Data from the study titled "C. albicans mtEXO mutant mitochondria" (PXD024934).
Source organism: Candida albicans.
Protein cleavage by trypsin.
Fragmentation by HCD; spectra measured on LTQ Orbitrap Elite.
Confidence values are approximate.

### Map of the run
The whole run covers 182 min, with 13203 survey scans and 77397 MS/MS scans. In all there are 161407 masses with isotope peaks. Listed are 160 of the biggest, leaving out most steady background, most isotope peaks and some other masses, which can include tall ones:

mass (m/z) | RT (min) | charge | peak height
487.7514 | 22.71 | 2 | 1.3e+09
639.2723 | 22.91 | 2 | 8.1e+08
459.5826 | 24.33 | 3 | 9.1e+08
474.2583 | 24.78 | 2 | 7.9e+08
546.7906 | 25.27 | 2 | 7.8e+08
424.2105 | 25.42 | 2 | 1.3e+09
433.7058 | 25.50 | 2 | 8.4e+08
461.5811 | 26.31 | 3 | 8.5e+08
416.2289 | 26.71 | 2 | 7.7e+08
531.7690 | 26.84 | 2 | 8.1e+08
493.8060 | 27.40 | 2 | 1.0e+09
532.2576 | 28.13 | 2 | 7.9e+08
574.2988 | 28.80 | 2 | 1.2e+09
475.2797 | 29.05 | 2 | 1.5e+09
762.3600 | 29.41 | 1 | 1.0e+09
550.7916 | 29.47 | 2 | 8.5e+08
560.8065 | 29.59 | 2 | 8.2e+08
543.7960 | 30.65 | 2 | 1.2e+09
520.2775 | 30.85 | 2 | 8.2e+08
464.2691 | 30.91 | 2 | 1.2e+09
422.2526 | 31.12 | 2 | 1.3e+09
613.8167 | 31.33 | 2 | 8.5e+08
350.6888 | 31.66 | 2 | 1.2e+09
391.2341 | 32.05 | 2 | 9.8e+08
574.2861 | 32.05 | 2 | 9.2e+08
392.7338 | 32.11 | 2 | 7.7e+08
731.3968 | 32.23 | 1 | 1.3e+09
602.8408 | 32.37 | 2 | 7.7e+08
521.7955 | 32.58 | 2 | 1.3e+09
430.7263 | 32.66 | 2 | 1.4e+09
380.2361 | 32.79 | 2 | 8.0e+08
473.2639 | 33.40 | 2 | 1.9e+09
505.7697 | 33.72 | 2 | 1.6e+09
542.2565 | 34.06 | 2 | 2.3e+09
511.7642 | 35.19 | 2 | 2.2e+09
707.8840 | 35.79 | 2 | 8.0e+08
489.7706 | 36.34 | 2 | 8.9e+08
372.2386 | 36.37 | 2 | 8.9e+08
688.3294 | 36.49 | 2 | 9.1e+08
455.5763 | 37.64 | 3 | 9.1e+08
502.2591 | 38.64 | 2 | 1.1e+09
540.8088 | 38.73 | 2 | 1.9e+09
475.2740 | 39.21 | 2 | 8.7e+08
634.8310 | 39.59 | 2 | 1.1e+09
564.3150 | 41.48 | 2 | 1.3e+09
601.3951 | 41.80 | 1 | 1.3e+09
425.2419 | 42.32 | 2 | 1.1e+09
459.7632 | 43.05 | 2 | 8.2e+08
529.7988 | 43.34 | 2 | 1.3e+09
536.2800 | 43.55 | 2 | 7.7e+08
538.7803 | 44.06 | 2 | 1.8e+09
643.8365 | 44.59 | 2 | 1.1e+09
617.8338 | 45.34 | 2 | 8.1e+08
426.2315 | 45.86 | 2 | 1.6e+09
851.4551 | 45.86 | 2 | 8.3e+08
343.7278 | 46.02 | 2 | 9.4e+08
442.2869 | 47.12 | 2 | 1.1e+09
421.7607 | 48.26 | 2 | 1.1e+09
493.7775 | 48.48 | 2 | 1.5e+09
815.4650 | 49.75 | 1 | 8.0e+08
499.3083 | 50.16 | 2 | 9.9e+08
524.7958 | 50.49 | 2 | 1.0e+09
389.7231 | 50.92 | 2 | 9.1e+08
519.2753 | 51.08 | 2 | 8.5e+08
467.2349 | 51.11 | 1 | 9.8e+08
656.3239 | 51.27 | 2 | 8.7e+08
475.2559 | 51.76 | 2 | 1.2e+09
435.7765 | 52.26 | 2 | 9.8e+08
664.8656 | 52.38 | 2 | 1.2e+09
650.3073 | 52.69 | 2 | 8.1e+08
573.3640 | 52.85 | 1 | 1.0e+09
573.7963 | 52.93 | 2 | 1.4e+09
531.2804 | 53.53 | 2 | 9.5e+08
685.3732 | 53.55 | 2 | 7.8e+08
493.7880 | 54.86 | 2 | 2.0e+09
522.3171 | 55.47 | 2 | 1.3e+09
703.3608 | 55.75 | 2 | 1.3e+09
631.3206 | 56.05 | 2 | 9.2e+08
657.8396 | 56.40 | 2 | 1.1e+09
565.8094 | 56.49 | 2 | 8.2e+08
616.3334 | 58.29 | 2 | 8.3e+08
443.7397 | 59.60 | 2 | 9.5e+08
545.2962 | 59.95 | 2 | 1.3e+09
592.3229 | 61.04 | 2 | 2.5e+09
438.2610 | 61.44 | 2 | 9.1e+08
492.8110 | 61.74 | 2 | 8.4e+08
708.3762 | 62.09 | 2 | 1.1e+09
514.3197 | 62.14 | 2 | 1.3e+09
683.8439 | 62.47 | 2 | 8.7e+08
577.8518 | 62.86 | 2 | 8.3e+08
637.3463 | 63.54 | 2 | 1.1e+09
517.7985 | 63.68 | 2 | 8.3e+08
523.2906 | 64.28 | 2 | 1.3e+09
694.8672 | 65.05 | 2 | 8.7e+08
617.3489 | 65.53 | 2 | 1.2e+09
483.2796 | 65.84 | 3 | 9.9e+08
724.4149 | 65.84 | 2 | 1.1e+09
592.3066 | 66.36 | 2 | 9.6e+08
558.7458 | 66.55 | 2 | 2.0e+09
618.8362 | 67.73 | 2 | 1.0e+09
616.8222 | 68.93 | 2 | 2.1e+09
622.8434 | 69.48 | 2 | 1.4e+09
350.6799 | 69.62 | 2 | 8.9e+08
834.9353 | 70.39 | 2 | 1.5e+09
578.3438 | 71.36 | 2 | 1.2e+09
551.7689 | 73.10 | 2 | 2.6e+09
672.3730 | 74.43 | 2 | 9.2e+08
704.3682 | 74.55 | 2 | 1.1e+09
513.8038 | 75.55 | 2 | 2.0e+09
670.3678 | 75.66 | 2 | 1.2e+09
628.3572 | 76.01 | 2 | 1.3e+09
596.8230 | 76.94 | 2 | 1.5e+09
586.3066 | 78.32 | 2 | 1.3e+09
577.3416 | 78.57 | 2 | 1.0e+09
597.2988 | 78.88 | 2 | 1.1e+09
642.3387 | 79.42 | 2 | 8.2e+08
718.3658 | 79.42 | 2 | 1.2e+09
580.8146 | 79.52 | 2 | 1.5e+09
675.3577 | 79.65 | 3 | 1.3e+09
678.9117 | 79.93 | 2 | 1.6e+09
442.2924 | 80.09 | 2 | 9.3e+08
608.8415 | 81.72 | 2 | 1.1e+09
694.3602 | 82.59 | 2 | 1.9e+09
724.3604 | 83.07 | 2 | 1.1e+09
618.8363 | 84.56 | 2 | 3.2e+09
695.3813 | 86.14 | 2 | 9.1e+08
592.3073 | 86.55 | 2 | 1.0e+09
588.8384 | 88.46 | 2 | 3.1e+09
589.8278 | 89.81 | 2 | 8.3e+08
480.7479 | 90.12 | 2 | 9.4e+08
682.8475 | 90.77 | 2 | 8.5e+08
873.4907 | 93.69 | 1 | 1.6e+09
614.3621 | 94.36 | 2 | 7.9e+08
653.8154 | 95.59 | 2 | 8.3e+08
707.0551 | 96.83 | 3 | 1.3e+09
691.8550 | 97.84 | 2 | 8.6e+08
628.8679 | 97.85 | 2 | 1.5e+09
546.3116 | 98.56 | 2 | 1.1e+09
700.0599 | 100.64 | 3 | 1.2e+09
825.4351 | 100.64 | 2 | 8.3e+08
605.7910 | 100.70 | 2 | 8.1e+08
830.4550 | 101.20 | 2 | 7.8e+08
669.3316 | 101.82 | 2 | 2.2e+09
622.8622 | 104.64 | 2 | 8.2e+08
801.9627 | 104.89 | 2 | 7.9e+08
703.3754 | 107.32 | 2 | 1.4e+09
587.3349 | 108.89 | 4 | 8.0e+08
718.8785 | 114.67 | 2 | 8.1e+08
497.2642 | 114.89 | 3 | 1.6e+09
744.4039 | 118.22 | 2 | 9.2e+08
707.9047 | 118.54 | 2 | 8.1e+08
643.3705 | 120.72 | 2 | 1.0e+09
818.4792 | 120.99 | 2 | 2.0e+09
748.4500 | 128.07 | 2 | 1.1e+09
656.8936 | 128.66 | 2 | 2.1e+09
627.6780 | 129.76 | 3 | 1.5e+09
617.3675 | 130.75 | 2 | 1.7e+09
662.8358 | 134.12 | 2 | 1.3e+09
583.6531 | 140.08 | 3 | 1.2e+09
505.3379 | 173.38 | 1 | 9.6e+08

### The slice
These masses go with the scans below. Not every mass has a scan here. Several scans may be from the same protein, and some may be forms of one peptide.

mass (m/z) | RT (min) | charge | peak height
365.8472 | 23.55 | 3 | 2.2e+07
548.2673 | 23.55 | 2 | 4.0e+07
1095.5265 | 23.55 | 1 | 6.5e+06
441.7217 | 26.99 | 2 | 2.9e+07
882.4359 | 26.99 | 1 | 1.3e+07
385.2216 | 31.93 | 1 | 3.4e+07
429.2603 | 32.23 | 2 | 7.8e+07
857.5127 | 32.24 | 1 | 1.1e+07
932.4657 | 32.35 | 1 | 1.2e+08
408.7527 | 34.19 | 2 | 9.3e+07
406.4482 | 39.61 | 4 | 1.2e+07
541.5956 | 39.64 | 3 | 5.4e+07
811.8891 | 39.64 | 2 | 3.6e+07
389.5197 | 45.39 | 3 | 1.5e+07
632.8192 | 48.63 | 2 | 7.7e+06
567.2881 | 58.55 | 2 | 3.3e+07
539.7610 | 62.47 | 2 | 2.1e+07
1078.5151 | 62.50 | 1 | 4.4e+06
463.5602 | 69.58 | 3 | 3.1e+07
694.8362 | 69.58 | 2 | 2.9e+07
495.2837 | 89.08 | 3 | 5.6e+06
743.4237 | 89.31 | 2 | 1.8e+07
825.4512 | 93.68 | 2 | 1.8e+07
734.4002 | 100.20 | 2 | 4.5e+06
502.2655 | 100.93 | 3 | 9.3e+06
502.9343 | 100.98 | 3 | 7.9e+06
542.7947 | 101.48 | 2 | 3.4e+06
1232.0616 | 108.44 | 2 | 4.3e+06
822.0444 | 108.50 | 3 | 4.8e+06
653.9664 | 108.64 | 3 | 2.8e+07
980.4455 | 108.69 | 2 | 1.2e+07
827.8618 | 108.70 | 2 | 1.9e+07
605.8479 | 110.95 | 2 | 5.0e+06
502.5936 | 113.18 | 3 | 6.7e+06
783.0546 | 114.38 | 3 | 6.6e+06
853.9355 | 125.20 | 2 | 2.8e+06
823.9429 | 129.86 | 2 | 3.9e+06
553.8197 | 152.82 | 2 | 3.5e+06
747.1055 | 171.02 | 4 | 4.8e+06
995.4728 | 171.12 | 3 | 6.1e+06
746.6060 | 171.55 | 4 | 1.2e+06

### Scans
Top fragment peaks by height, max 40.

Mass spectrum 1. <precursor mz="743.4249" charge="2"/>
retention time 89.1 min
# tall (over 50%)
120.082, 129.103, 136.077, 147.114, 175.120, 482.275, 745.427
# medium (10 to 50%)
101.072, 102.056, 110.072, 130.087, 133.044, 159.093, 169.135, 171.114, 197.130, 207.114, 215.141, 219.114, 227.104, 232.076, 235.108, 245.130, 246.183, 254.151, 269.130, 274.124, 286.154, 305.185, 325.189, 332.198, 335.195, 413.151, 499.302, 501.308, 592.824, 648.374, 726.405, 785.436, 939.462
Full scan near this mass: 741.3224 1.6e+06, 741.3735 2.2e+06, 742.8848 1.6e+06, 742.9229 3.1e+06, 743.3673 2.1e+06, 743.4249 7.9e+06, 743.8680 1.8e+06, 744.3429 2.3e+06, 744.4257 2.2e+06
Peak labels:
imm(H): 110.072
imm(F): 120.082
y1-H2O: 129.103
y1-NH3: 130.087
y1: 147.114
b2: 171.114
y3: 305.185
y5: 501.308
y6: 648.374
y7: 785.436
Possible peptides:
- LGLTSNIHFPVSAK with an M+2 precursor: 90%
Protein: AP-3 complex subunit delta (APL5, A0A1D8PJJ8)

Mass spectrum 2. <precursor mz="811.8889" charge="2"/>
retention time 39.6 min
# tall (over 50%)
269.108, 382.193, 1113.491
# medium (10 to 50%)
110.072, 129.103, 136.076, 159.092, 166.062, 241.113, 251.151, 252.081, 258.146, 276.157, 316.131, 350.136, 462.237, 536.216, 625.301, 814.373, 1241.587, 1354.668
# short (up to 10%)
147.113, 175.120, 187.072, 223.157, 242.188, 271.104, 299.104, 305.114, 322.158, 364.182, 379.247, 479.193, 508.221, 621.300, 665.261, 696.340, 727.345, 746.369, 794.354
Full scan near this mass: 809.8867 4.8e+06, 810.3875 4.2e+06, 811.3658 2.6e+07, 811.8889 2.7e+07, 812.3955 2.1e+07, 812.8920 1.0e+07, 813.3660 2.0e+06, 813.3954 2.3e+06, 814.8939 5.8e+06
Peak labels:
imm(H): 110.072
imm(Y): 136.076
y1: 175.120
int HL-CO: 223.157
a2: 241.113
int LK: 242.188
int HL: 251.151
b2: 269.108
b3-H2O: 364.182
int HLK: 379.247
b3: 382.193
y10²⁺: 621.300
y5: 727.345
y12²⁺: 746.369
y6: 814.373
y9: 1113.491
y10: 1241.587
y11: 1354.668
Possible peptides:
- MHLKPSDSPYYER: 99%
Protein: AB hydrolase-1 domain-containing protein (CAALFM_C208390WA, Q59K70)

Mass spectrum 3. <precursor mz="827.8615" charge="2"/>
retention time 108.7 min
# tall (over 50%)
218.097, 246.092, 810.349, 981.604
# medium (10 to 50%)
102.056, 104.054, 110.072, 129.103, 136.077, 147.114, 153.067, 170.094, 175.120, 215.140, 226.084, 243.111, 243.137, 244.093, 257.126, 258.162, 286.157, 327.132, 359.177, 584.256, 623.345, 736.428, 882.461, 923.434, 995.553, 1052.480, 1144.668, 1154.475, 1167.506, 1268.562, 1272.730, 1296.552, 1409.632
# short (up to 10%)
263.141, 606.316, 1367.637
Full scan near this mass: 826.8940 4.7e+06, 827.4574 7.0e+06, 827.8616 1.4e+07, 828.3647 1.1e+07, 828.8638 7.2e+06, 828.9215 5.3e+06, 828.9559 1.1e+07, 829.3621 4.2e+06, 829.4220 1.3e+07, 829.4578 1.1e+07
Peak labels:
imm(E): 102.056
imm(M): 104.054
imm(Y): 136.077
y1: 175.120
int LE-CO: 215.140
a2: 218.097
int LE: 243.137
b2: 246.092
b3: 359.177
y4: 584.256
y6: 810.349
y7: 923.434
y8: 1052.480
y9: 1167.506
y10: 1296.552
y11: 1409.632
Possible peptides:
- NMLEDEIPEMYDR: 99%
Protein: AB hydrolase-1 domain-containing protein (CAALFM_C208390WA, Q59K70)

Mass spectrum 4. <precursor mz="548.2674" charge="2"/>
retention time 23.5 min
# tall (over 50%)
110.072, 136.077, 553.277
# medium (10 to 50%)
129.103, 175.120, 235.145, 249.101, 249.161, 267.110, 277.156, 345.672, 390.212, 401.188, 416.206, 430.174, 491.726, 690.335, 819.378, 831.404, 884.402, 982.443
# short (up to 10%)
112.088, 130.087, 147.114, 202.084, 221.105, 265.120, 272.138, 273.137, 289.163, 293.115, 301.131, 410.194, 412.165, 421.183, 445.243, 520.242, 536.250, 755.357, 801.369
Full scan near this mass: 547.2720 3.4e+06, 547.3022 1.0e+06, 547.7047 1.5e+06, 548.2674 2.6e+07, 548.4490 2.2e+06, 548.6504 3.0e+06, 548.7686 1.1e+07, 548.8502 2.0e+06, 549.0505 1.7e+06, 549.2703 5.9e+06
Peak labels:
imm(H): 110.072
imm(R-NH3): 112.088
imm(Y): 136.077
y1: 175.120
int EH-H2O: 249.101
a2: 249.161
int YT: 265.120
int EH: 267.110
y2-NH3: 272.138
int HY-CO: 273.137
b2: 277.156
y2: 289.163
int YE: 293.115
int HY: 301.131
y5²⁺: 345.672
y3: 390.212
y6-H2O²⁺: 401.188
y6²⁺: 410.194
int YEH-H2O: 412.165
int YEH: 430.174
y7²⁺: 491.726
y4-NH3: 536.250
y4: 553.277
y5: 690.335
y6-H2O: 801.369
y6: 819.378
y7: 982.443
Possible peptides:
- IYEHYTNR: 99%
Protein: AB hydrolase-1 domain-containing protein (CAALFM_C208390WA, Q59K70)

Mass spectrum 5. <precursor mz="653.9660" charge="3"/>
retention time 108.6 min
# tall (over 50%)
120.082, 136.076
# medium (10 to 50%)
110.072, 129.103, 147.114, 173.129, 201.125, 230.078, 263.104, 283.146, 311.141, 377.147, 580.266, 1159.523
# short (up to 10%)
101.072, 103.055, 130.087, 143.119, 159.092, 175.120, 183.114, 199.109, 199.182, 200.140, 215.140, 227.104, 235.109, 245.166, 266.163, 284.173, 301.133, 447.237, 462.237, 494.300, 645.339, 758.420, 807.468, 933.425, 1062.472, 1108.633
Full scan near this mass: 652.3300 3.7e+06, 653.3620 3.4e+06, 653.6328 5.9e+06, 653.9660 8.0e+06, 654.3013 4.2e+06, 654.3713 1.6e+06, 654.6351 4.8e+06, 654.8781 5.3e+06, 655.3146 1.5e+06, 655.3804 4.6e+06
Peak labels:
imm(H): 110.072
imm(F): 120.082
y1-H2O: 129.103
y1-NH3: 130.087
imm(Y): 136.076
y1: 147.114
imm(W): 159.092
int PE-CO: 199.109
int PE: 227.104
int DN: 230.078
int FD-CO: 235.109
int FD: 263.104
y2-H2O: 266.163
a2: 283.146
y2: 284.173
int NW: 301.133
b2: 311.141
int FDN: 377.147
y3: 447.237
y9²⁺: 580.266
y7: 933.425
y8: 1062.472
y9: 1159.523
Possible peptides:
- FYFDNIPEGENWYHK with an M+1 precursor: 98%
Protein: AB hydrolase-1 domain-containing protein (CAALFM_C208390WA, Q59K70)

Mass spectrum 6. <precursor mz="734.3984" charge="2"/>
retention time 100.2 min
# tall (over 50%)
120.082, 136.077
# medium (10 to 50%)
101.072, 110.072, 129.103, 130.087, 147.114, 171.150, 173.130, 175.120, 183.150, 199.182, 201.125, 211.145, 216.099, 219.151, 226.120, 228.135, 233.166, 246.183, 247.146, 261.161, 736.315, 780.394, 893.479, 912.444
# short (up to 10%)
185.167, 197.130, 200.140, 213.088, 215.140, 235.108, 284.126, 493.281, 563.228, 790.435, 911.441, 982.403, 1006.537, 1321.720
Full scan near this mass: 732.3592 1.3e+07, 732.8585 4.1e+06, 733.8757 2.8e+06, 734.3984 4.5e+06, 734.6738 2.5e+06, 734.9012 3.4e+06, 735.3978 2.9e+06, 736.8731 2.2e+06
Peak labels:
imm(Q): 101.072
imm(F): 120.082
y1-H2O: 129.103
y1-NH3: 130.087
imm(Y): 136.077
y1: 147.114
int TL-H2O: 197.130
int IN-CO: 200.140
int TL: 215.140
int NT: 216.099
a2: 219.151
int IN: 228.135
b2: 247.146
y6: 780.394
y7: 893.479
Possible peptides:
- VFNTLINYQIDK: 90%
Protein: AP-3 complex subunit delta (APL5, A0A1D8PJJ8)

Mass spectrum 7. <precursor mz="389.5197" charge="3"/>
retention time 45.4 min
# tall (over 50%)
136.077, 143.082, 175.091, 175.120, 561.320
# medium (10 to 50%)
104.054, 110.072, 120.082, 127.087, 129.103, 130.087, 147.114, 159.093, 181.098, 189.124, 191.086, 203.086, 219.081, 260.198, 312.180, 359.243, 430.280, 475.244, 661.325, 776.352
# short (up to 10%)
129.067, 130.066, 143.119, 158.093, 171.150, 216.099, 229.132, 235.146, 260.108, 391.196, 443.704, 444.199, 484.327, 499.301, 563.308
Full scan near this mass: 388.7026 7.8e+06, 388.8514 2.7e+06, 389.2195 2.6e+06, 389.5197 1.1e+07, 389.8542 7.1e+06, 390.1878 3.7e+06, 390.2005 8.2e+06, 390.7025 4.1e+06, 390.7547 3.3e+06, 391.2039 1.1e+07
Peak labels:
imm(H): 110.072
imm(Y): 136.077
y1-NH3: 158.093
imm(W): 159.093
y1: 175.120
a2: 235.146
y2: 312.180
b3: 391.196
y6-H2O²⁺: 443.704
y6-NH3²⁺: 444.199
y3: 475.244
y4: 661.325
y5: 776.352
Possible peptides:
- VYQDWYHR: 99%
Protein: AB hydrolase-1 domain-containing protein (CAALFM_C208390WA, Q59K70)

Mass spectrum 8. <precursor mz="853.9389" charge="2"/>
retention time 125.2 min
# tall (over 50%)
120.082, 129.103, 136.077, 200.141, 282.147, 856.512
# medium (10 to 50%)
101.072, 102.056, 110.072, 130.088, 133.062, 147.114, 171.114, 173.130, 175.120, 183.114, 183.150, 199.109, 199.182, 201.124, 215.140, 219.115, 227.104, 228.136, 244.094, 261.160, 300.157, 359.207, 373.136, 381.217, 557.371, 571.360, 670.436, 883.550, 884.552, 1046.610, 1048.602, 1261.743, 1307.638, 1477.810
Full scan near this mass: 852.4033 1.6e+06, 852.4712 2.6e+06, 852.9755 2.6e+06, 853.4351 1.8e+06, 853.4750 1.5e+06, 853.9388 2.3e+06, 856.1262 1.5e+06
Peak labels: none made
Possible peptides: unknown

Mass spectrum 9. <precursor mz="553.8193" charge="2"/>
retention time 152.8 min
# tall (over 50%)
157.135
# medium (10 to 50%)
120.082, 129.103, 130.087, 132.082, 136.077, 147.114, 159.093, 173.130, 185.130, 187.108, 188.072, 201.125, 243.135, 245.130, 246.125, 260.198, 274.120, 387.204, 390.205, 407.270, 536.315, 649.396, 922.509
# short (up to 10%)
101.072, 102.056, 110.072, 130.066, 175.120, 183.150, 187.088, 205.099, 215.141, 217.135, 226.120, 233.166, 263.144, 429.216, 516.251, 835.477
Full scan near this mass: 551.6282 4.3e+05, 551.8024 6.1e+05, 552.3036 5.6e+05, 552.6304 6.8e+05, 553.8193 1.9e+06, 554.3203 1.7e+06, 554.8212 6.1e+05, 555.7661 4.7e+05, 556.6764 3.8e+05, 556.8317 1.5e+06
Peak labels:
imm(E): 102.056
imm(F): 120.082
y1-H2O: 129.103
y1-NH3: 130.087
y1: 147.114
a2: 157.135
imm(W): 159.093
int LS-CO: 173.130
b2: 185.130
int LS: 201.125
int LE-CO: 215.141
int LE: 243.135
int SW-CO: 246.125
y2: 260.198
int SW: 274.120
int LSW: 387.204
int LEF: 390.205
y3: 407.270
int WLE: 429.216
int SWLE: 516.251
y4: 536.315
y5: 649.396
y6: 835.477
y7: 922.509
Possible peptides:
- ALSWLEFLK: 99%
Protein: AP-3 complex subunit delta (APL5, A0A1D8PJJ8)

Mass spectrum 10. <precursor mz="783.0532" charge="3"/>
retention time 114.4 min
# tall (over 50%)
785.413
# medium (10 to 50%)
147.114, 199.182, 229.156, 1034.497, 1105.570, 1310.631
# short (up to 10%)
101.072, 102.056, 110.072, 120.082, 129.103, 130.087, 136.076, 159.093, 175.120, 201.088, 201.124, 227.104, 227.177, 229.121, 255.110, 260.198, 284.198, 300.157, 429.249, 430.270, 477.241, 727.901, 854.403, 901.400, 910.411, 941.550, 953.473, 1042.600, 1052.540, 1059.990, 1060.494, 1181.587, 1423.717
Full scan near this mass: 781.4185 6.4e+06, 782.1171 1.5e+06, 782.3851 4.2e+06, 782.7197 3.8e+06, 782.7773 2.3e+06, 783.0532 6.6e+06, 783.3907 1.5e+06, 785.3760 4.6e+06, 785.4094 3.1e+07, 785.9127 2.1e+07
Peak labels:
imm(Q): 101.072
imm(E): 102.056
imm(H): 110.072
imm(F): 120.082
imm(Y): 136.076
imm(W): 159.093
y1: 175.120
a2: 199.182
b2: 227.177
b3: 284.198
y14²⁺: 901.400
y8: 1034.497
y17²⁺: 1059.990
y17²⁺+i: 1060.494
Possible peptides:
- LIGFLSNWENHPNYEVQER with an M+2 precursor: 80%
- something unlisted: 20%
Protein: AP-3 complex subunit delta (APL5, A0A1D8PJJ8), if the peptide is right

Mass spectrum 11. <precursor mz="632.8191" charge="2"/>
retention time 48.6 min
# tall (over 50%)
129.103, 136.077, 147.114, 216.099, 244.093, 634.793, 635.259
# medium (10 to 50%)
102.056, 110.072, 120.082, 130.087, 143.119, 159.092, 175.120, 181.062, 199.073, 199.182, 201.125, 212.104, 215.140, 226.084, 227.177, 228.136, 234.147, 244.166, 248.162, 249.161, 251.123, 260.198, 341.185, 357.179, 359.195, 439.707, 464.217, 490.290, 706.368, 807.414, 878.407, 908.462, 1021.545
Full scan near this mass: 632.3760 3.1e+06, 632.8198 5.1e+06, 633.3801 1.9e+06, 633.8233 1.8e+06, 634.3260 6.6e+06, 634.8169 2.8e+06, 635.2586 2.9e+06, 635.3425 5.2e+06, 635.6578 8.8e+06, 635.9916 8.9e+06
Peak labels:
imm(E): 102.056
y1-H2O: 129.103
y1-NH3: 130.087
y1: 147.114
a2: 216.099
b2-H2O: 226.084
b2: 244.093
y2: 248.162
b3: 357.179
y3-H2O: 359.195
y4: 490.290
y6: 706.368
y7: 807.414
y8: 908.462
y9: 1021.545
Possible peptides:
- NELTTTDLETK: 99%
Protein: AP-3 complex subunit delta (APL5, A0A1D8PJJ8)

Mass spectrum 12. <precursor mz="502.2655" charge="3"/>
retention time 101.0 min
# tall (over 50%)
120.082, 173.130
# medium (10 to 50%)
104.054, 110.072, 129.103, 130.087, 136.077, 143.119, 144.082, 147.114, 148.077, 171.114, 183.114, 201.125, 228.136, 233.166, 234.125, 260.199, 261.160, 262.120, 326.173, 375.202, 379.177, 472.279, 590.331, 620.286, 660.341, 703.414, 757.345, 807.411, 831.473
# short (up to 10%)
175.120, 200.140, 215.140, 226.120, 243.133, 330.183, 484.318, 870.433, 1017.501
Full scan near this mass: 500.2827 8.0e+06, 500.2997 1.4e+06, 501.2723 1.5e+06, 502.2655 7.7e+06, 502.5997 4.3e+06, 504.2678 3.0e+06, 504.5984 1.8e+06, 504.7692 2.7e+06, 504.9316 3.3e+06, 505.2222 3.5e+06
Peak labels:
imm(M): 104.054
imm(H): 110.072
imm(F): 120.082
y1-H2O: 129.103
y1-NH3: 130.087
y1: 147.114
a2: 200.140
b2: 228.136
int NF-CO: 234.125
y2: 261.160
int NF: 262.120
b3: 375.202
y7²⁺: 379.177
y6: 620.286
y7: 757.345
y8: 870.433
y9: 1017.501
Possible peptides:
- INFLFLHGNGMNK: 99%
Protein: AB hydrolase-1 domain-containing protein (CAALFM_C208390WA, Q59K70)

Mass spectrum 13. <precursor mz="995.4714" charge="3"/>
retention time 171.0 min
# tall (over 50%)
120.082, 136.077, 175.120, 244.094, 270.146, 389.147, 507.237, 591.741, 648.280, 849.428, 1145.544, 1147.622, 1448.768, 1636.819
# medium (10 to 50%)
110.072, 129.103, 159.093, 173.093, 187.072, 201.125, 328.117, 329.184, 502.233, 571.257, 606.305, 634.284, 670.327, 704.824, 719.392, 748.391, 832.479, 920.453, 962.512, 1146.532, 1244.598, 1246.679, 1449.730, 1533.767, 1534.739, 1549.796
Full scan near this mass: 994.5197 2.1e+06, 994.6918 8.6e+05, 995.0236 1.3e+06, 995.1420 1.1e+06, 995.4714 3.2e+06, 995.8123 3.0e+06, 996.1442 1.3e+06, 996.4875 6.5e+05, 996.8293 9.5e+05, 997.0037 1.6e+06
Peak labels:
imm(H): 110.072
imm(F): 120.082
y1-H2O: 129.103
imm(Y): 136.077
y4: 571.257
b10²⁺: 591.741
b11²⁺: 648.280
y5: 670.327
b12²⁺: 704.824
y9: 1145.544
y10: 1244.598
Possible peptides:
- YHNMHAESPDLIMSLVNDFVVTC[+57.0215]YK with an M+1 precursor: 90%
Protein: AB hydrolase-1 domain-containing protein (CAALFM_C208390WA, Q59K70)

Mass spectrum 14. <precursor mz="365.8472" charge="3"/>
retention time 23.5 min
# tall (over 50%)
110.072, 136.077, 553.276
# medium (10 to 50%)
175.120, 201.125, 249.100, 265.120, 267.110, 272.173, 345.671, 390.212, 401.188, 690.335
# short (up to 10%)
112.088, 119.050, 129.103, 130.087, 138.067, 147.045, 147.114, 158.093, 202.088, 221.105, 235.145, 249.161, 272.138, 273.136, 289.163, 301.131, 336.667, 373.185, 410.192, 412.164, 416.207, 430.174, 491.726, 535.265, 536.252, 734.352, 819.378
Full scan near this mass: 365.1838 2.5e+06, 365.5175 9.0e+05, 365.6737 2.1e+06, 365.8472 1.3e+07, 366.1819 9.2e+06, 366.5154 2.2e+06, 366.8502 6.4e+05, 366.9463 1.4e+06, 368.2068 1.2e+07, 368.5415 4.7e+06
The same neutral mass as scan 4, at another charge and at about the same time. Recurring here: that scan's y2, y3, y4, y5, y5²⁺, y6, y6²⁺ and y7²⁺.
Peak labels:
imm(H): 110.072
imm(R-NH3): 112.088
imm(Y): 136.077
y1-NH3: 158.093
y1: 175.120
int EH-H2O: 249.100
a2: 249.161
int YT: 265.120
int EH: 267.110
y2-NH3: 272.138
int HY-CO: 273.136
y2: 289.163
int HY: 301.131
y5-H2O²⁺: 336.667
y5²⁺: 345.671
y3-NH3: 373.185
y3: 390.212
y6-H2O²⁺: 401.188
y6²⁺: 410.192
int YEH-H2O: 412.164
int YEH: 430.174
y7²⁺: 491.726
y4-H2O: 535.265
y4-NH3: 536.252
y4: 553.276
y5: 690.335
y6: 819.378
Possible peptides:
- IYEHYTNR: 99%
Protein: AB hydrolase-1 domain-containing protein (CAALFM_C208390WA, Q59K70)

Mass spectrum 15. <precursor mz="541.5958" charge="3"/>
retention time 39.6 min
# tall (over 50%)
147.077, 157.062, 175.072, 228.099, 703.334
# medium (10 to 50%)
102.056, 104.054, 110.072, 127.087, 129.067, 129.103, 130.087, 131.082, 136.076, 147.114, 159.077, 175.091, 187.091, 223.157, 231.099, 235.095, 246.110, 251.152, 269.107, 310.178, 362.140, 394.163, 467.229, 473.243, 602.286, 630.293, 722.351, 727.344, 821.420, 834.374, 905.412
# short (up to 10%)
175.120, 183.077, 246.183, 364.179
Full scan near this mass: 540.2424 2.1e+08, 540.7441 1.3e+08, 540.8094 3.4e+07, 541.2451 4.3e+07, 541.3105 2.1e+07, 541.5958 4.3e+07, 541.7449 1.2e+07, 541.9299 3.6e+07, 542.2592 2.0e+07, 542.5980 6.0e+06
Same neutral mass as scan 2, at another charge and at about the same time. Shared peaks include scan 2's b2, y1 and y5.
Peak labels:
imm(E): 102.056
imm(M): 104.054
imm(H): 110.072
imm(Y): 136.076
y1: 175.120
b2: 269.107
y5²⁺: 364.179
y3: 467.229
y4: 630.293
y5: 727.344
Possible peptides:
- MHLKPSDSPYYER: 90%
Protein: AB hydrolase-1 domain-containing protein (CAALFM_C208390WA, Q59K70)
Likely interfering peptide: SSAMTEYYK, charge 2, m/z 540.24; its peaks: y1 147.114, b2 175.072, b3 246.110, y2 310.178, y3 473.243, y4 602.286, y5 703.334, y6 834.374, y7 905.412

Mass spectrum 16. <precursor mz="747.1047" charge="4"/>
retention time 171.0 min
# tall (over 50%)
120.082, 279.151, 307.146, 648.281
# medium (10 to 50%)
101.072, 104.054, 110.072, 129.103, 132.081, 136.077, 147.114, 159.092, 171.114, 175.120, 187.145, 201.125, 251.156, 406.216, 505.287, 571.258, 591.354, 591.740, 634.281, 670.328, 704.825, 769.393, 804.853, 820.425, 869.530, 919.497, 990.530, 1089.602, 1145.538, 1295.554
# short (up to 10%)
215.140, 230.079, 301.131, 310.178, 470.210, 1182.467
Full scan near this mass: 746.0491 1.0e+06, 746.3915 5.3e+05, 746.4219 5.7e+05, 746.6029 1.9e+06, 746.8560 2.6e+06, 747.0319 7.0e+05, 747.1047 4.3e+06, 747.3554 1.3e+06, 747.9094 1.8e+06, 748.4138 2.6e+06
Peak labels:
imm(M): 104.054
imm(H): 110.072
imm(F): 120.082
y1-H2O: 129.103
imm(Y): 136.077
y1: 147.114
int SL: 201.125
int ND: 230.079
b2: 301.131
y2: 310.178
y3: 470.210
y4: 571.258
b10²⁺: 591.740
b11²⁺: 648.281
y5: 670.328
b12²⁺: 704.825
y6: 769.393
b14-H2O²⁺: 804.853
y9: 1145.538
b10: 1182.467
b11: 1295.554
Possible peptides:
- YHNMHAESPDLIMSLVNDFVVTC[+57.0215]YK with an M+2 precursor: 90%
Protein: AB hydrolase-1 domain-containing protein (CAALFM_C208390WA, Q59K70)

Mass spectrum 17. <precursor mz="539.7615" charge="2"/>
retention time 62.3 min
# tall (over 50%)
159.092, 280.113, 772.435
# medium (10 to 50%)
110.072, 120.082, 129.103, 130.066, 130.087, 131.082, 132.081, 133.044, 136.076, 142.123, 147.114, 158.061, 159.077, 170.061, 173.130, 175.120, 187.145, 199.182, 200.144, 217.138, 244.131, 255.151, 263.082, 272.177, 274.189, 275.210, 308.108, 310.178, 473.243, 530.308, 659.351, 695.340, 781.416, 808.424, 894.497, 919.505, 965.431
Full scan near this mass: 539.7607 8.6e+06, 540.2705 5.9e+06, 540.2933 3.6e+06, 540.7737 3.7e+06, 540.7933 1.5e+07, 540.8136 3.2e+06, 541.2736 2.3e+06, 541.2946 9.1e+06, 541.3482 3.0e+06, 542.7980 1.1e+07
Peak labels:
imm(F): 120.082
y1-H2O: 129.103
y1-NH3: 130.087
imm(Y): 136.076
y1: 147.114
a2: 187.145
y2: 310.178
y3: 473.243
y7: 965.431
Possible peptides:
- ITDFEYYK: 98%
Protein: AB hydrolase-1 domain-containing protein (CAALFM_C208390WA, Q59K70)
Likely interfering peptide: C[+57.0215]FLEQNLR, charge 2, m/z 540.27; its peaks: y1 175.120, b2 308.108, y4 530.308, y5 659.351, y6 772.435, y7 919.505

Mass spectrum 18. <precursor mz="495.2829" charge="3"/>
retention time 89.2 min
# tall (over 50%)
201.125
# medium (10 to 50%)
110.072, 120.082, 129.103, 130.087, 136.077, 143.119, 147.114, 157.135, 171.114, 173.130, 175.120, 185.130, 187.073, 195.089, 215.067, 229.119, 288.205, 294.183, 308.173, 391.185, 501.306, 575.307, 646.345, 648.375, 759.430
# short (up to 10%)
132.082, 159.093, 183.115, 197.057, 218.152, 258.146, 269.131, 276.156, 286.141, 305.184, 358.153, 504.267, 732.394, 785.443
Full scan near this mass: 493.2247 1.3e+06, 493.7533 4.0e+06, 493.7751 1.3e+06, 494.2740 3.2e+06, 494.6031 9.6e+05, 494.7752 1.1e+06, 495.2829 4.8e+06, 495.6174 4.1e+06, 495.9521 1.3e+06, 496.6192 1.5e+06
Peak labels:
imm(H): 110.072
imm(F): 120.082
y1-H2O: 129.103
y1-NH3: 130.087
a2: 143.119
y1: 147.114
b2: 171.114
y2-NH3: 201.125
y2: 218.152
int VSA: 258.146
y3: 305.184
y5: 501.306
y6: 648.375
y7: 785.443
Possible peptides:
- LGLTSNIHFPVSAK: 99%
Protein: AP-3 complex subunit delta (APL5, A0A1D8PJJ8)
Likely interfering peptide: DILAAIDEK, charge 2, m/z 494.27; its peaks: b2 229.119, y2 276.156, y3 391.185, y4 504.267, y5 575.307, y6 646.345, y7 759.430

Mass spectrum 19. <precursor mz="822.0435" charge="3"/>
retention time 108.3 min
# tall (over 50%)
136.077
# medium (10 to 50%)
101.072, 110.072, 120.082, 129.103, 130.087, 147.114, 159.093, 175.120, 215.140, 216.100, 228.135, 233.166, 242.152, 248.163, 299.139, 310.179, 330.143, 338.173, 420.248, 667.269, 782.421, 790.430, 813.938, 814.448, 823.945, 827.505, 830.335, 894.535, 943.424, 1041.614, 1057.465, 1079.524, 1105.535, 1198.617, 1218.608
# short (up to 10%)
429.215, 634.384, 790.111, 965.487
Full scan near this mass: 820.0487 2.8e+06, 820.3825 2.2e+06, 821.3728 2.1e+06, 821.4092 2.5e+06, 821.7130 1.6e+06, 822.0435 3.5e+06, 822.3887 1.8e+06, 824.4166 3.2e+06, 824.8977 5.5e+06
Peak labels:
imm(H): 110.072
y1-H2O: 129.103
y1-NH3: 130.087
imm(Y): 136.077
y1: 147.114
y2: 248.163
y4: 420.248
b6: 667.269
b7: 830.335
b8: 943.424
y9: 965.487
b9: 1057.465
y10: 1079.524
Possible peptides:
- HDGLEDYINYYNSEESITATK with an M+2 precursor: 90%
Protein: AB hydrolase-1 domain-containing protein (CAALFM_C208390WA, Q59K70)

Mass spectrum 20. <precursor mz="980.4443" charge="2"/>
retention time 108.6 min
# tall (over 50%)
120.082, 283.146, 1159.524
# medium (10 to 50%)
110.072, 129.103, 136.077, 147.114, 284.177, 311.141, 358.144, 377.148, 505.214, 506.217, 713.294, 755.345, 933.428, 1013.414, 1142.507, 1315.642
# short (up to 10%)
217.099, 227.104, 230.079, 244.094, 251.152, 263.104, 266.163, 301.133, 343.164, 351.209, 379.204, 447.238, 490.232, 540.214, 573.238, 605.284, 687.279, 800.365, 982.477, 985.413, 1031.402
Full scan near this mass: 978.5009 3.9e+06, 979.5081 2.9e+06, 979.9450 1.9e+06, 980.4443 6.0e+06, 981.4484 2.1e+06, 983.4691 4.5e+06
Peak labels:
imm(H): 110.072
imm(F): 120.082
y1-H2O: 129.103
imm(Y): 136.077
y1: 147.114
int PE: 227.104
int DN: 230.079
int EN: 244.094
int FD: 263.104
y2-H2O: 266.163
a2: 283.146
y2: 284.177
int NW: 301.133
b2: 311.141
int DNI: 343.164
int FDN: 377.148
y3: 447.238
int FDNI: 490.232
int YFDN: 540.214
b4: 573.238
b5: 687.279
int PEGENW: 713.294
b6: 800.365
y7: 933.428
y9-NH3: 1142.507
y9: 1159.524
Possible peptides:
- FYFDNIPEGENWYHK with an M+1 precursor: 99%
Protein: AB hydrolase-1 domain-containing protein (CAALFM_C208390WA, Q59K70)

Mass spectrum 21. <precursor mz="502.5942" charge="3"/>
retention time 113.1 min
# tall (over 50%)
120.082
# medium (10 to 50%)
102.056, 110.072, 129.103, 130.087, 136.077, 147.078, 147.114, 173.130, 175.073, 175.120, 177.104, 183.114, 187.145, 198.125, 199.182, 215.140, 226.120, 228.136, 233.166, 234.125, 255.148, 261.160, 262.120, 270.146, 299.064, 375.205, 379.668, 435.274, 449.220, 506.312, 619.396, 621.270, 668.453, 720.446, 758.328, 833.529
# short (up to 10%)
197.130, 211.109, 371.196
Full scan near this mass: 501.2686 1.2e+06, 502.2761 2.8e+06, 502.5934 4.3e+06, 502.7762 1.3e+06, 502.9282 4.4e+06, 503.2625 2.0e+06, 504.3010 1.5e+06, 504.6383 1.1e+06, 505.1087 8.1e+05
Against scan 12, this peptide measures about 0.99 Da heavier. The peaks in common include that scan's b2, b3, y1 and y2. Moved by the same mass, divided by the ion's charge: scan 12's y6 to 621.270, y7 to 758.328, y7²⁺ to 379.668.
Peak labels:
imm(H): 110.072
imm(F): 120.082
y1-H2O: 129.103
y1-NH3: 130.087
y1: 147.114
b2-NH3: 211.109
b2: 228.136
y2: 261.160
b3: 375.205
y7²⁺: 379.668
y4: 449.220
y6: 621.270
y7: 758.328
Possible peptides:
- INFLFLHGN[+0.9840]GMNK: 95%
Protein: AB hydrolase-1 domain-containing protein (CAALFM_C208390WA, Q59K70)

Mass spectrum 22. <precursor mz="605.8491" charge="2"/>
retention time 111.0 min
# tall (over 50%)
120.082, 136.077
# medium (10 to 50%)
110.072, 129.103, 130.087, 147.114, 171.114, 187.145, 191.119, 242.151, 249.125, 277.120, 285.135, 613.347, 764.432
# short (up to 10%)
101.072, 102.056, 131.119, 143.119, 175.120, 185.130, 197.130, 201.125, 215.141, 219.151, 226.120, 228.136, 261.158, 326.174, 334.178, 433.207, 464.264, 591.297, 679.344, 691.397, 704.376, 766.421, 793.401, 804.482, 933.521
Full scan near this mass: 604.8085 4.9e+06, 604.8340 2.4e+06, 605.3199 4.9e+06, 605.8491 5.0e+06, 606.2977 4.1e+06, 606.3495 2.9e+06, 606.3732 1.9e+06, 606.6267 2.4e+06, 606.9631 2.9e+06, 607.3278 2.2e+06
Peak labels:
imm(Q): 101.072
imm(F): 120.082
y1-H2O: 129.103
y1-NH3: 130.087
imm(Y): 136.077
a2: 143.119
y1: 147.114
b2: 171.114
int LA: 185.130
int IQ: 242.151
b3: 334.178
y7: 764.432
Possible peptides:
- IGYLAAIQSFK: 90%
Protein: AP-3 complex subunit delta (APL5, A0A1D8PJJ8)

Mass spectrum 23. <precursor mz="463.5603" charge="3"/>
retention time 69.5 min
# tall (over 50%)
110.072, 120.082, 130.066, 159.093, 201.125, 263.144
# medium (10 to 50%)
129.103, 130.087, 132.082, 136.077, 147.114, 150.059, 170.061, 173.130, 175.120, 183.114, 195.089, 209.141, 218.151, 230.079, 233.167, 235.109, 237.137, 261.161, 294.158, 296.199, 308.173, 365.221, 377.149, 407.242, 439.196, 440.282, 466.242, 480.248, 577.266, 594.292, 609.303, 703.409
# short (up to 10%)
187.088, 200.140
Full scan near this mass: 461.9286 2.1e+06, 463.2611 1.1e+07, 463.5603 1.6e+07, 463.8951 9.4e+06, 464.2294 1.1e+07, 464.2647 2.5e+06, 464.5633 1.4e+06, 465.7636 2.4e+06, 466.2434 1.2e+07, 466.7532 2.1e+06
Peak labels:
imm(H): 110.072
imm(F): 120.082
y1-H2O: 129.103
y1-NH3: 130.087
y1: 147.114
imm(W): 159.093
y3²⁺: 183.114
int GH: 195.089
y2-H2O: 200.140
y2-NH3: 201.125
int HV-CO: 209.141
y2: 218.151
int ND: 230.079
int HV: 237.137
int GHV: 294.158
b3: 308.173
y3: 365.221
int NDF: 377.149
b4: 407.242
y7-H2O²⁺: 439.196
y4: 480.248
y5-NH3: 577.266
y5: 594.292
b6: 609.303
Possible peptides:
- LGHVSDWNDFAK: 99%
Protein: AB hydrolase-1 domain-containing protein (CAALFM_C208390WA, Q59K70)

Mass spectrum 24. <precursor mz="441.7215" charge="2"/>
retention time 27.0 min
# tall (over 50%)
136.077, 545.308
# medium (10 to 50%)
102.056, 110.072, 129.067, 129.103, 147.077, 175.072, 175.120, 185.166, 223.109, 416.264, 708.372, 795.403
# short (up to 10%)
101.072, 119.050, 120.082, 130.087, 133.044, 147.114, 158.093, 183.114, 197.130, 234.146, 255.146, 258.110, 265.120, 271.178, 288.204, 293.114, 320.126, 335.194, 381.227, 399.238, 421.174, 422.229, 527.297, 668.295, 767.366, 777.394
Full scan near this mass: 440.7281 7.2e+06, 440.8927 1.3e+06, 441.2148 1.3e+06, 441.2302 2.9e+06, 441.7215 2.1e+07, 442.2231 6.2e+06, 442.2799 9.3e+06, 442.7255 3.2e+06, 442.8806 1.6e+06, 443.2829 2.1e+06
Peak labels:
imm(Q): 101.072
imm(E): 102.056
imm(Y): 136.077
a2: 147.077
y1-NH3: 158.093
b2: 175.072
y1: 175.120
int EQ: 258.110
int YE-CO: 265.120
y2-NH3: 271.178
y2: 288.204
int YE: 293.114
b3-H2O: 320.126
y3-NH3: 399.238
y3: 416.264
int YEQ: 421.174
y4-H2O: 527.297
y4: 545.308
y5: 708.372
y6-H2O: 777.394
y6: 795.403
Possible peptides:
- SSYEQIR: 99%
Protein: AB hydrolase-1 domain-containing protein (CAALFM_C208390WA, Q59K70)

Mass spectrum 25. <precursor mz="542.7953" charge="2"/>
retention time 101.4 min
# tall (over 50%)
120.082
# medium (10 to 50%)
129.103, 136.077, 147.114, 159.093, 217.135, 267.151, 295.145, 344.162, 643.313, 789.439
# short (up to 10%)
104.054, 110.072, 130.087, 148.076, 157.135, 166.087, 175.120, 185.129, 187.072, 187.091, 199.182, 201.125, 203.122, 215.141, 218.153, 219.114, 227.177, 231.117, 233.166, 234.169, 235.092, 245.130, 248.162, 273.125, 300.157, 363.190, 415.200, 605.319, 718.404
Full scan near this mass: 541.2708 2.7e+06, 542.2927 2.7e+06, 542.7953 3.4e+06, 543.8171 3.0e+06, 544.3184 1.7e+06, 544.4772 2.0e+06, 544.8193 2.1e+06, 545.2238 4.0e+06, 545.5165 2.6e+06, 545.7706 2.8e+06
Peak labels:
imm(F): 120.082
y1-H2O: 129.103
y1-NH3: 130.087
y1: 147.114
int AI-CO: 157.135
int AI: 185.129
int IL-CO: 199.182
int FA: 219.114
int IL: 227.177
y2: 248.162
a2: 267.151
b2: 295.145
y3: 363.190
y5: 605.319
y6: 718.404
y7: 789.439
Possible peptides:
- FFAILEDTK with an M+1 precursor: 99%
Protein: AP-3 complex subunit delta (APL5, A0A1D8PJJ8)

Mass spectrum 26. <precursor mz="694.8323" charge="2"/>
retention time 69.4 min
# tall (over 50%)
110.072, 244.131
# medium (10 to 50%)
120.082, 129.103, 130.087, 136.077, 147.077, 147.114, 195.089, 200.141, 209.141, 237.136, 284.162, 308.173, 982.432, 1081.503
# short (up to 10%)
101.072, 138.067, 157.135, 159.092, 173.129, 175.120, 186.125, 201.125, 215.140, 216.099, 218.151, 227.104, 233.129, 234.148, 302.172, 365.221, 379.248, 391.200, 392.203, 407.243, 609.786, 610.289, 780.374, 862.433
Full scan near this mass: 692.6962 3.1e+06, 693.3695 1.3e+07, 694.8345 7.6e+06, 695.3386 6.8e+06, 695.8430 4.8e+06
Same neutral mass as scan 23, at another charge and at about the same time. The peaks in common include that scan's b3, b4, y1, y2 and y3.
Peak labels:
imm(H): 110.072
imm(F): 120.082
y1-H2O: 129.103
y1-NH3: 130.087
y1: 147.114
imm(W): 159.092
int GH: 195.089
y2-H2O: 200.141
y2-NH3: 201.125
int HV-CO: 209.141
y2: 218.151
int HV: 237.136
b3: 308.173
y3: 365.221
a4: 379.248
b4: 407.243
y10²⁺: 609.786
y10²⁺+i: 610.289
y6: 780.374
y8: 982.432
y9: 1081.503
Possible peptides:
- LGHVSDWNDFAK: 90%
Protein: AB hydrolase-1 domain-containing protein (CAALFM_C208390WA, Q59K70)

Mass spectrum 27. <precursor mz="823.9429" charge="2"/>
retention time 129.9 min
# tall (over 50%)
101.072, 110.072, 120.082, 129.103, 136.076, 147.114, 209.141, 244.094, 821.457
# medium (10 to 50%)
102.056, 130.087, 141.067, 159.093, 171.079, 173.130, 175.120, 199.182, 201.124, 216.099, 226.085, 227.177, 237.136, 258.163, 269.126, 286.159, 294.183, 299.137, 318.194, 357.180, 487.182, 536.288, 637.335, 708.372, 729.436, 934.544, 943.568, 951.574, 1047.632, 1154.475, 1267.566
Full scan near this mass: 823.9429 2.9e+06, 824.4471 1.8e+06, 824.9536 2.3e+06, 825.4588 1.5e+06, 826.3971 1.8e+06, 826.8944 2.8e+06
Peak labels:
imm(Q): 101.072
imm(E): 102.056
imm(F): 120.082
y1-H2O: 129.103
y1-NH3: 130.087
y1: 147.114
a2: 216.099
b2-H2O: 226.085
b2: 244.094
y2: 294.183
int QDL: 357.180
b4: 487.182
y4: 536.288
y5: 637.335
y6: 708.372
y7: 821.457
y8: 934.544
y9: 1047.632
Possible peptides:
- NEQDLLILATNQFK: 99%
Protein: AP-3 complex subunit delta (APL5, A0A1D8PJJ8)

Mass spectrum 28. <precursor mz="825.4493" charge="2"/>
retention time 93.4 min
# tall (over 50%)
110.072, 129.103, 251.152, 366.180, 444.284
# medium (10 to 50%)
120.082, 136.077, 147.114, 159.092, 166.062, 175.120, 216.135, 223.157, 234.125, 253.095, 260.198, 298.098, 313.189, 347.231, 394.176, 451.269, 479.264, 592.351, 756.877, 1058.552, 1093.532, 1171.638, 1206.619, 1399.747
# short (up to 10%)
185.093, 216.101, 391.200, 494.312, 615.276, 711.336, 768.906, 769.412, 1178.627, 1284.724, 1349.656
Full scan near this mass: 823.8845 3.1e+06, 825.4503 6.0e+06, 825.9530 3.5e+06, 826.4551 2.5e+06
Peak labels:
imm(H): 110.072
int PS: 185.093
int NT: 216.101
int SK: 216.135
a2: 223.157
b2: 251.152
int HD: 253.095
y2: 260.198
int PSK: 313.189
y3: 347.231
b3: 366.180
y4: 444.284
a4: 451.269
b4: 479.264
b5: 592.351
y14²⁺: 768.906
y14²⁺+i: 769.412
y10: 1058.552
b10: 1093.532
y11: 1171.638
a11: 1178.627
b11: 1206.619
y12: 1284.724
y13: 1399.747
Possible peptides:
- LHDLLGDNTNIPSKL: 99%
Protein: AB hydrolase-1 domain-containing protein (CAALFM_C208390WA, Q59K70)

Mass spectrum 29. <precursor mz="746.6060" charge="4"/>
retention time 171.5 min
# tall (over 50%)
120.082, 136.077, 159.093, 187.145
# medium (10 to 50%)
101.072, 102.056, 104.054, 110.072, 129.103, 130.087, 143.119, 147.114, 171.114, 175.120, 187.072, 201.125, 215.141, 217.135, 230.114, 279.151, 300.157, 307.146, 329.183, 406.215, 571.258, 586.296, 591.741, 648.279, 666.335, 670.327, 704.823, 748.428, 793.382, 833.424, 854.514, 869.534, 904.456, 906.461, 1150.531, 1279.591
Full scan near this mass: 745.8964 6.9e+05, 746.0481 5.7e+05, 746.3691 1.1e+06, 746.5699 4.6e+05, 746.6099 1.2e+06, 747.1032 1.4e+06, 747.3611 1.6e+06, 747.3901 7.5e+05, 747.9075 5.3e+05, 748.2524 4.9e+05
Peak labels:
imm(E): 102.056
imm(M): 104.054
imm(H): 110.072
imm(F): 120.082
y1-H2O: 129.103
y1-NH3: 130.087
imm(Y): 136.077
y1: 147.114
y4: 571.258
b10²⁺: 591.741
b11²⁺: 648.279
y5: 670.327
b12²⁺: 704.823
Possible peptides:
- YHNMHAESPDLIMSLVNDFVVTC[+57.0215]YK: 90%
Protein: AB hydrolase-1 domain-containing protein (CAALFM_C208390WA, Q59K70)

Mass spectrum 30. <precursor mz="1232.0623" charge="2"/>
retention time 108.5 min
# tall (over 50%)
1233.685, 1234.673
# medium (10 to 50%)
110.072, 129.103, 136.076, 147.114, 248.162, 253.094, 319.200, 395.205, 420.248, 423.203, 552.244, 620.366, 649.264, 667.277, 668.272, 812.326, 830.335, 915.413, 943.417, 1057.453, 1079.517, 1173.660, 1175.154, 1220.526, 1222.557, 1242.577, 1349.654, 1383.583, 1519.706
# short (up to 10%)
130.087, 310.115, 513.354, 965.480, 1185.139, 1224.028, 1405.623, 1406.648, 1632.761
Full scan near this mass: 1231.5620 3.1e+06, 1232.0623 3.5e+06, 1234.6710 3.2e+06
Peak labels:
imm(H): 110.072
y1-H2O: 129.103
y1-NH3: 130.087
imm(Y): 136.076
y1: 147.114
y2: 248.162
b2: 253.094
b3: 310.115
y3: 319.200
a4: 395.205
y4: 420.248
b4: 423.203
b5: 552.244
y6: 620.366
b6-H2O: 649.264
b6: 667.277
b7-H2O: 812.326
b7: 830.335
b8: 943.417
y9: 965.480
b9: 1057.453
y10: 1079.517
b10: 1220.526
parent-H2O²⁺: 1222.557
y11: 1242.577
b11: 1383.583
y12: 1405.623
y13: 1519.706
y14: 1632.761
Possible peptides:
- HDGLEDYINYYNSEESITATK with an M+1 precursor: 99%
Protein: AB hydrolase-1 domain-containing protein (CAALFM_C208390WA, Q59K70)

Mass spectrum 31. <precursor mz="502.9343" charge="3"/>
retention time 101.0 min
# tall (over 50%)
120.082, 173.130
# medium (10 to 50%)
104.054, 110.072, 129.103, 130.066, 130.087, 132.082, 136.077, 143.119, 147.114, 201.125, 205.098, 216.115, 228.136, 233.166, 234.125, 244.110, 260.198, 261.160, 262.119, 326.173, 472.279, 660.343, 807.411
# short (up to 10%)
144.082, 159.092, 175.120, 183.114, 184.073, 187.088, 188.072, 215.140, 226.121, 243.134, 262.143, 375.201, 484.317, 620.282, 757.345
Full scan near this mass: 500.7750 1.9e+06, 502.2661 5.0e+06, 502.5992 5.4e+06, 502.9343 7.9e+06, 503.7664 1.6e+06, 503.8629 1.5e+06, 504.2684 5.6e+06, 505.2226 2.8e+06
Peak labels:
imm(M): 104.054
imm(H): 110.072
imm(F): 120.082
y1-H2O: 129.103
y1-NH3: 130.087
y1: 147.114
b2: 228.136
y2: 261.160
b3: 375.201
y6: 620.282
y7: 757.345
Possible peptides:
- INFLFLHGNGMNK with an M+2 precursor: 90%
Protein: AB hydrolase-1 domain-containing protein (CAALFM_C208390WA, Q59K70)

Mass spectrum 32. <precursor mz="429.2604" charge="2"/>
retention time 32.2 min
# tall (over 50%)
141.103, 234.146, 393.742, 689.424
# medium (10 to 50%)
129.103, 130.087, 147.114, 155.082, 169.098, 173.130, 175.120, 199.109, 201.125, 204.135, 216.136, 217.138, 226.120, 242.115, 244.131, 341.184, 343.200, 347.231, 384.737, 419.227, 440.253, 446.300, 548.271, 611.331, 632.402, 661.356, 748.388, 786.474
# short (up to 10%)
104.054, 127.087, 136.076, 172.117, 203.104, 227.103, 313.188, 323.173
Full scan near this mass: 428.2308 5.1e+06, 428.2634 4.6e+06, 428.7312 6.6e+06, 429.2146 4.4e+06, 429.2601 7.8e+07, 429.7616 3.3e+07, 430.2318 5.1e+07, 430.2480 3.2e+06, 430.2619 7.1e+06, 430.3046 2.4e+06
Peak labels:
int PG-CO: 127.087
y1-H2O: 129.103
y1-NH3: 130.087
a2: 141.103
y1: 147.114
int PG: 155.082
b2: 169.098
int LS-CO: 173.130
int LS: 201.125
y2-H2O: 216.136
b3: 226.120
y2: 234.146
int PGS: 242.115
int GSV: 244.131
int PGSV: 341.184
int GSVV: 343.200
y3: 347.231
y8-H2O²⁺: 384.737
y8²⁺: 393.742
int PGSVV: 440.253
y4: 446.300
y6: 632.402
y7: 689.424
y8: 786.474
Possible peptides:
- APGSVVLSK: 99%
Protein: AB hydrolase-1 domain-containing protein (CAALFM_C208390WA, Q59K70)

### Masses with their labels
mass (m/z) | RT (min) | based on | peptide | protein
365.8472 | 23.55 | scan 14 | IYEHYTNR | AB hydrolase-1 domain-containing protein (Q59K70)
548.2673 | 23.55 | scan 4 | IYEHYTNR | AB hydrolase-1 domain-containing protein (Q59K70)
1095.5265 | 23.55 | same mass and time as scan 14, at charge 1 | IYEHYTNR | AB hydrolase-1 domain-containing protein (Q59K70)
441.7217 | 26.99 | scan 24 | SSYEQIR | AB hydrolase-1 domain-containing protein (Q59K70)
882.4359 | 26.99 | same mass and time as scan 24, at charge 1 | SSYEQIR | AB hydrolase-1 domain-containing protein (Q59K70)
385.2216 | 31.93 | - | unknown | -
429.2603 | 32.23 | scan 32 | APGSVVLSK | AB hydrolase-1 domain-containing protein (Q59K70)
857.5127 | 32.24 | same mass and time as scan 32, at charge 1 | APGSVVLSK | AB hydrolase-1 domain-containing protein (Q59K70)
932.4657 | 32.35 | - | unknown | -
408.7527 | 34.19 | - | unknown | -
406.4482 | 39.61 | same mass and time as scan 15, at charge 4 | MHLKPSDSPYYER | AB hydrolase-1 domain-containing protein (Q59K70)
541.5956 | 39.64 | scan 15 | MHLKPSDSPYYER | AB hydrolase-1 domain-containing protein (Q59K70)
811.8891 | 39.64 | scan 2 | MHLKPSDSPYYER | AB hydrolase-1 domain-containing protein (Q59K70)
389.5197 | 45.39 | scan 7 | VYQDWYHR | AB hydrolase-1 domain-containing protein (Q59K70)
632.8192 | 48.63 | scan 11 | NELTTTDLETK | APL5
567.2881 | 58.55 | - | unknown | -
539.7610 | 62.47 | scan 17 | ITDFEYYK | AB hydrolase-1 domain-containing protein (Q59K70)
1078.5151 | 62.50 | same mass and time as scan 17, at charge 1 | ITDFEYYK | AB hydrolase-1 domain-containing protein (Q59K70)
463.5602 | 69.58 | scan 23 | LGHVSDWNDFAK | AB hydrolase-1 domain-containing protein (Q59K70)
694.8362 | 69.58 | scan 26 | LGHVSDWNDFAK | AB hydrolase-1 domain-containing protein (Q59K70)
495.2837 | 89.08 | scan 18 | LGLTSNIHFPVSAK | APL5
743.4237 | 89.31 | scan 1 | LGLTSNIHFPVSAK with an M+2 precursor | APL5
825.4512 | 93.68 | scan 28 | LHDLLGDNTNIPSKL | AB hydrolase-1 domain-containing protein (Q59K70)
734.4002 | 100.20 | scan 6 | VFNTLINYQIDK | APL5
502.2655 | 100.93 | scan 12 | INFLFLHGNGMNK | AB hydrolase-1 domain-containing protein (Q59K70)
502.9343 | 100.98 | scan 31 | INFLFLHGNGMNK with an M+2 precursor | AB hydrolase-1 domain-containing protein (Q59K70)
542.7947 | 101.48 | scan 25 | FFAILEDTK with an M+1 precursor | APL5
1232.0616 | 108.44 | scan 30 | HDGLEDYINYYNSEESITATK with an M+1 precursor | AB hydrolase-1 domain-containing protein (Q59K70)
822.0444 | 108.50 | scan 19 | HDGLEDYINYYNSEESITATK with an M+2 precursor | AB hydrolase-1 domain-containing protein (Q59K70)
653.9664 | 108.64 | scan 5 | FYFDNIPEGENWYHK with an M+1 precursor | AB hydrolase-1 domain-containing protein (Q59K70)
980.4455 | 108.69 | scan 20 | FYFDNIPEGENWYHK with an M+1 precursor | AB hydrolase-1 domain-containing protein (Q59K70)
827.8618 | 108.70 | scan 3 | NMLEDEIPEMYDR | AB hydrolase-1 domain-containing protein (Q59K70)
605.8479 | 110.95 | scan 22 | IGYLAAIQSFK | APL5
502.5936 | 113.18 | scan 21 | INFLFLHGN[+0.9840]GMNK | AB hydrolase-1 domain-containing protein (Q59K70)
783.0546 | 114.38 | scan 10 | LIGFLSNWENHPNYEVQER with an M+2 precursor (uncertain) | APL5, if the peptide is right
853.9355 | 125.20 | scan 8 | unknown | -
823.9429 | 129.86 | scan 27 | NEQDLLILATNQFK | APL5
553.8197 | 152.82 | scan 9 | ALSWLEFLK | APL5
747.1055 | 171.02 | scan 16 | YHNMHAESPDLIMSLVNDFVVTC[+57.0215]YK with an M+2 precursor | AB hydrolase-1 domain-containing protein (Q59K70)
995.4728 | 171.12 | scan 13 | YHNMHAESPDLIMSLVNDFVVTC[+57.0215]YK with an M+1 precursor | AB hydrolase-1 domain-containing protein (Q59K70)
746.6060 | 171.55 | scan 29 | YHNMHAESPDLIMSLVNDFVVTC[+57.0215]YK | AB hydrolase-1 domain-containing protein (Q59K70)

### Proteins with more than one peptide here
- Scans 1, 6, 9, 11, 18, 22, 25 and 27: 7 peptides of AP-3 complex subunit delta (APL5, A0A1D8PJJ8). These scans cover residues 57-67, 105-129, 237-245, 559-570, 572-585 and 658-666 of its 1099 residues. Scan 10 may belong here too.
- Scans 2, 3, 4, 5, 7, 12, 13, 14, 15, 16, 17, 19, 20, 21, 23, 24, 26, 28, 29, 30, 31 and 32: 13 peptides of AB hydrolase-1 domain-containing protein (CAALFM_C208390WA, Q59K70). These scans cover residues 1-13, 25-33, 63-75, 120-131, 198-205, 210-232, 245-257, 268-295, 332-356, 361-368 and 383-397 of its 397 residues.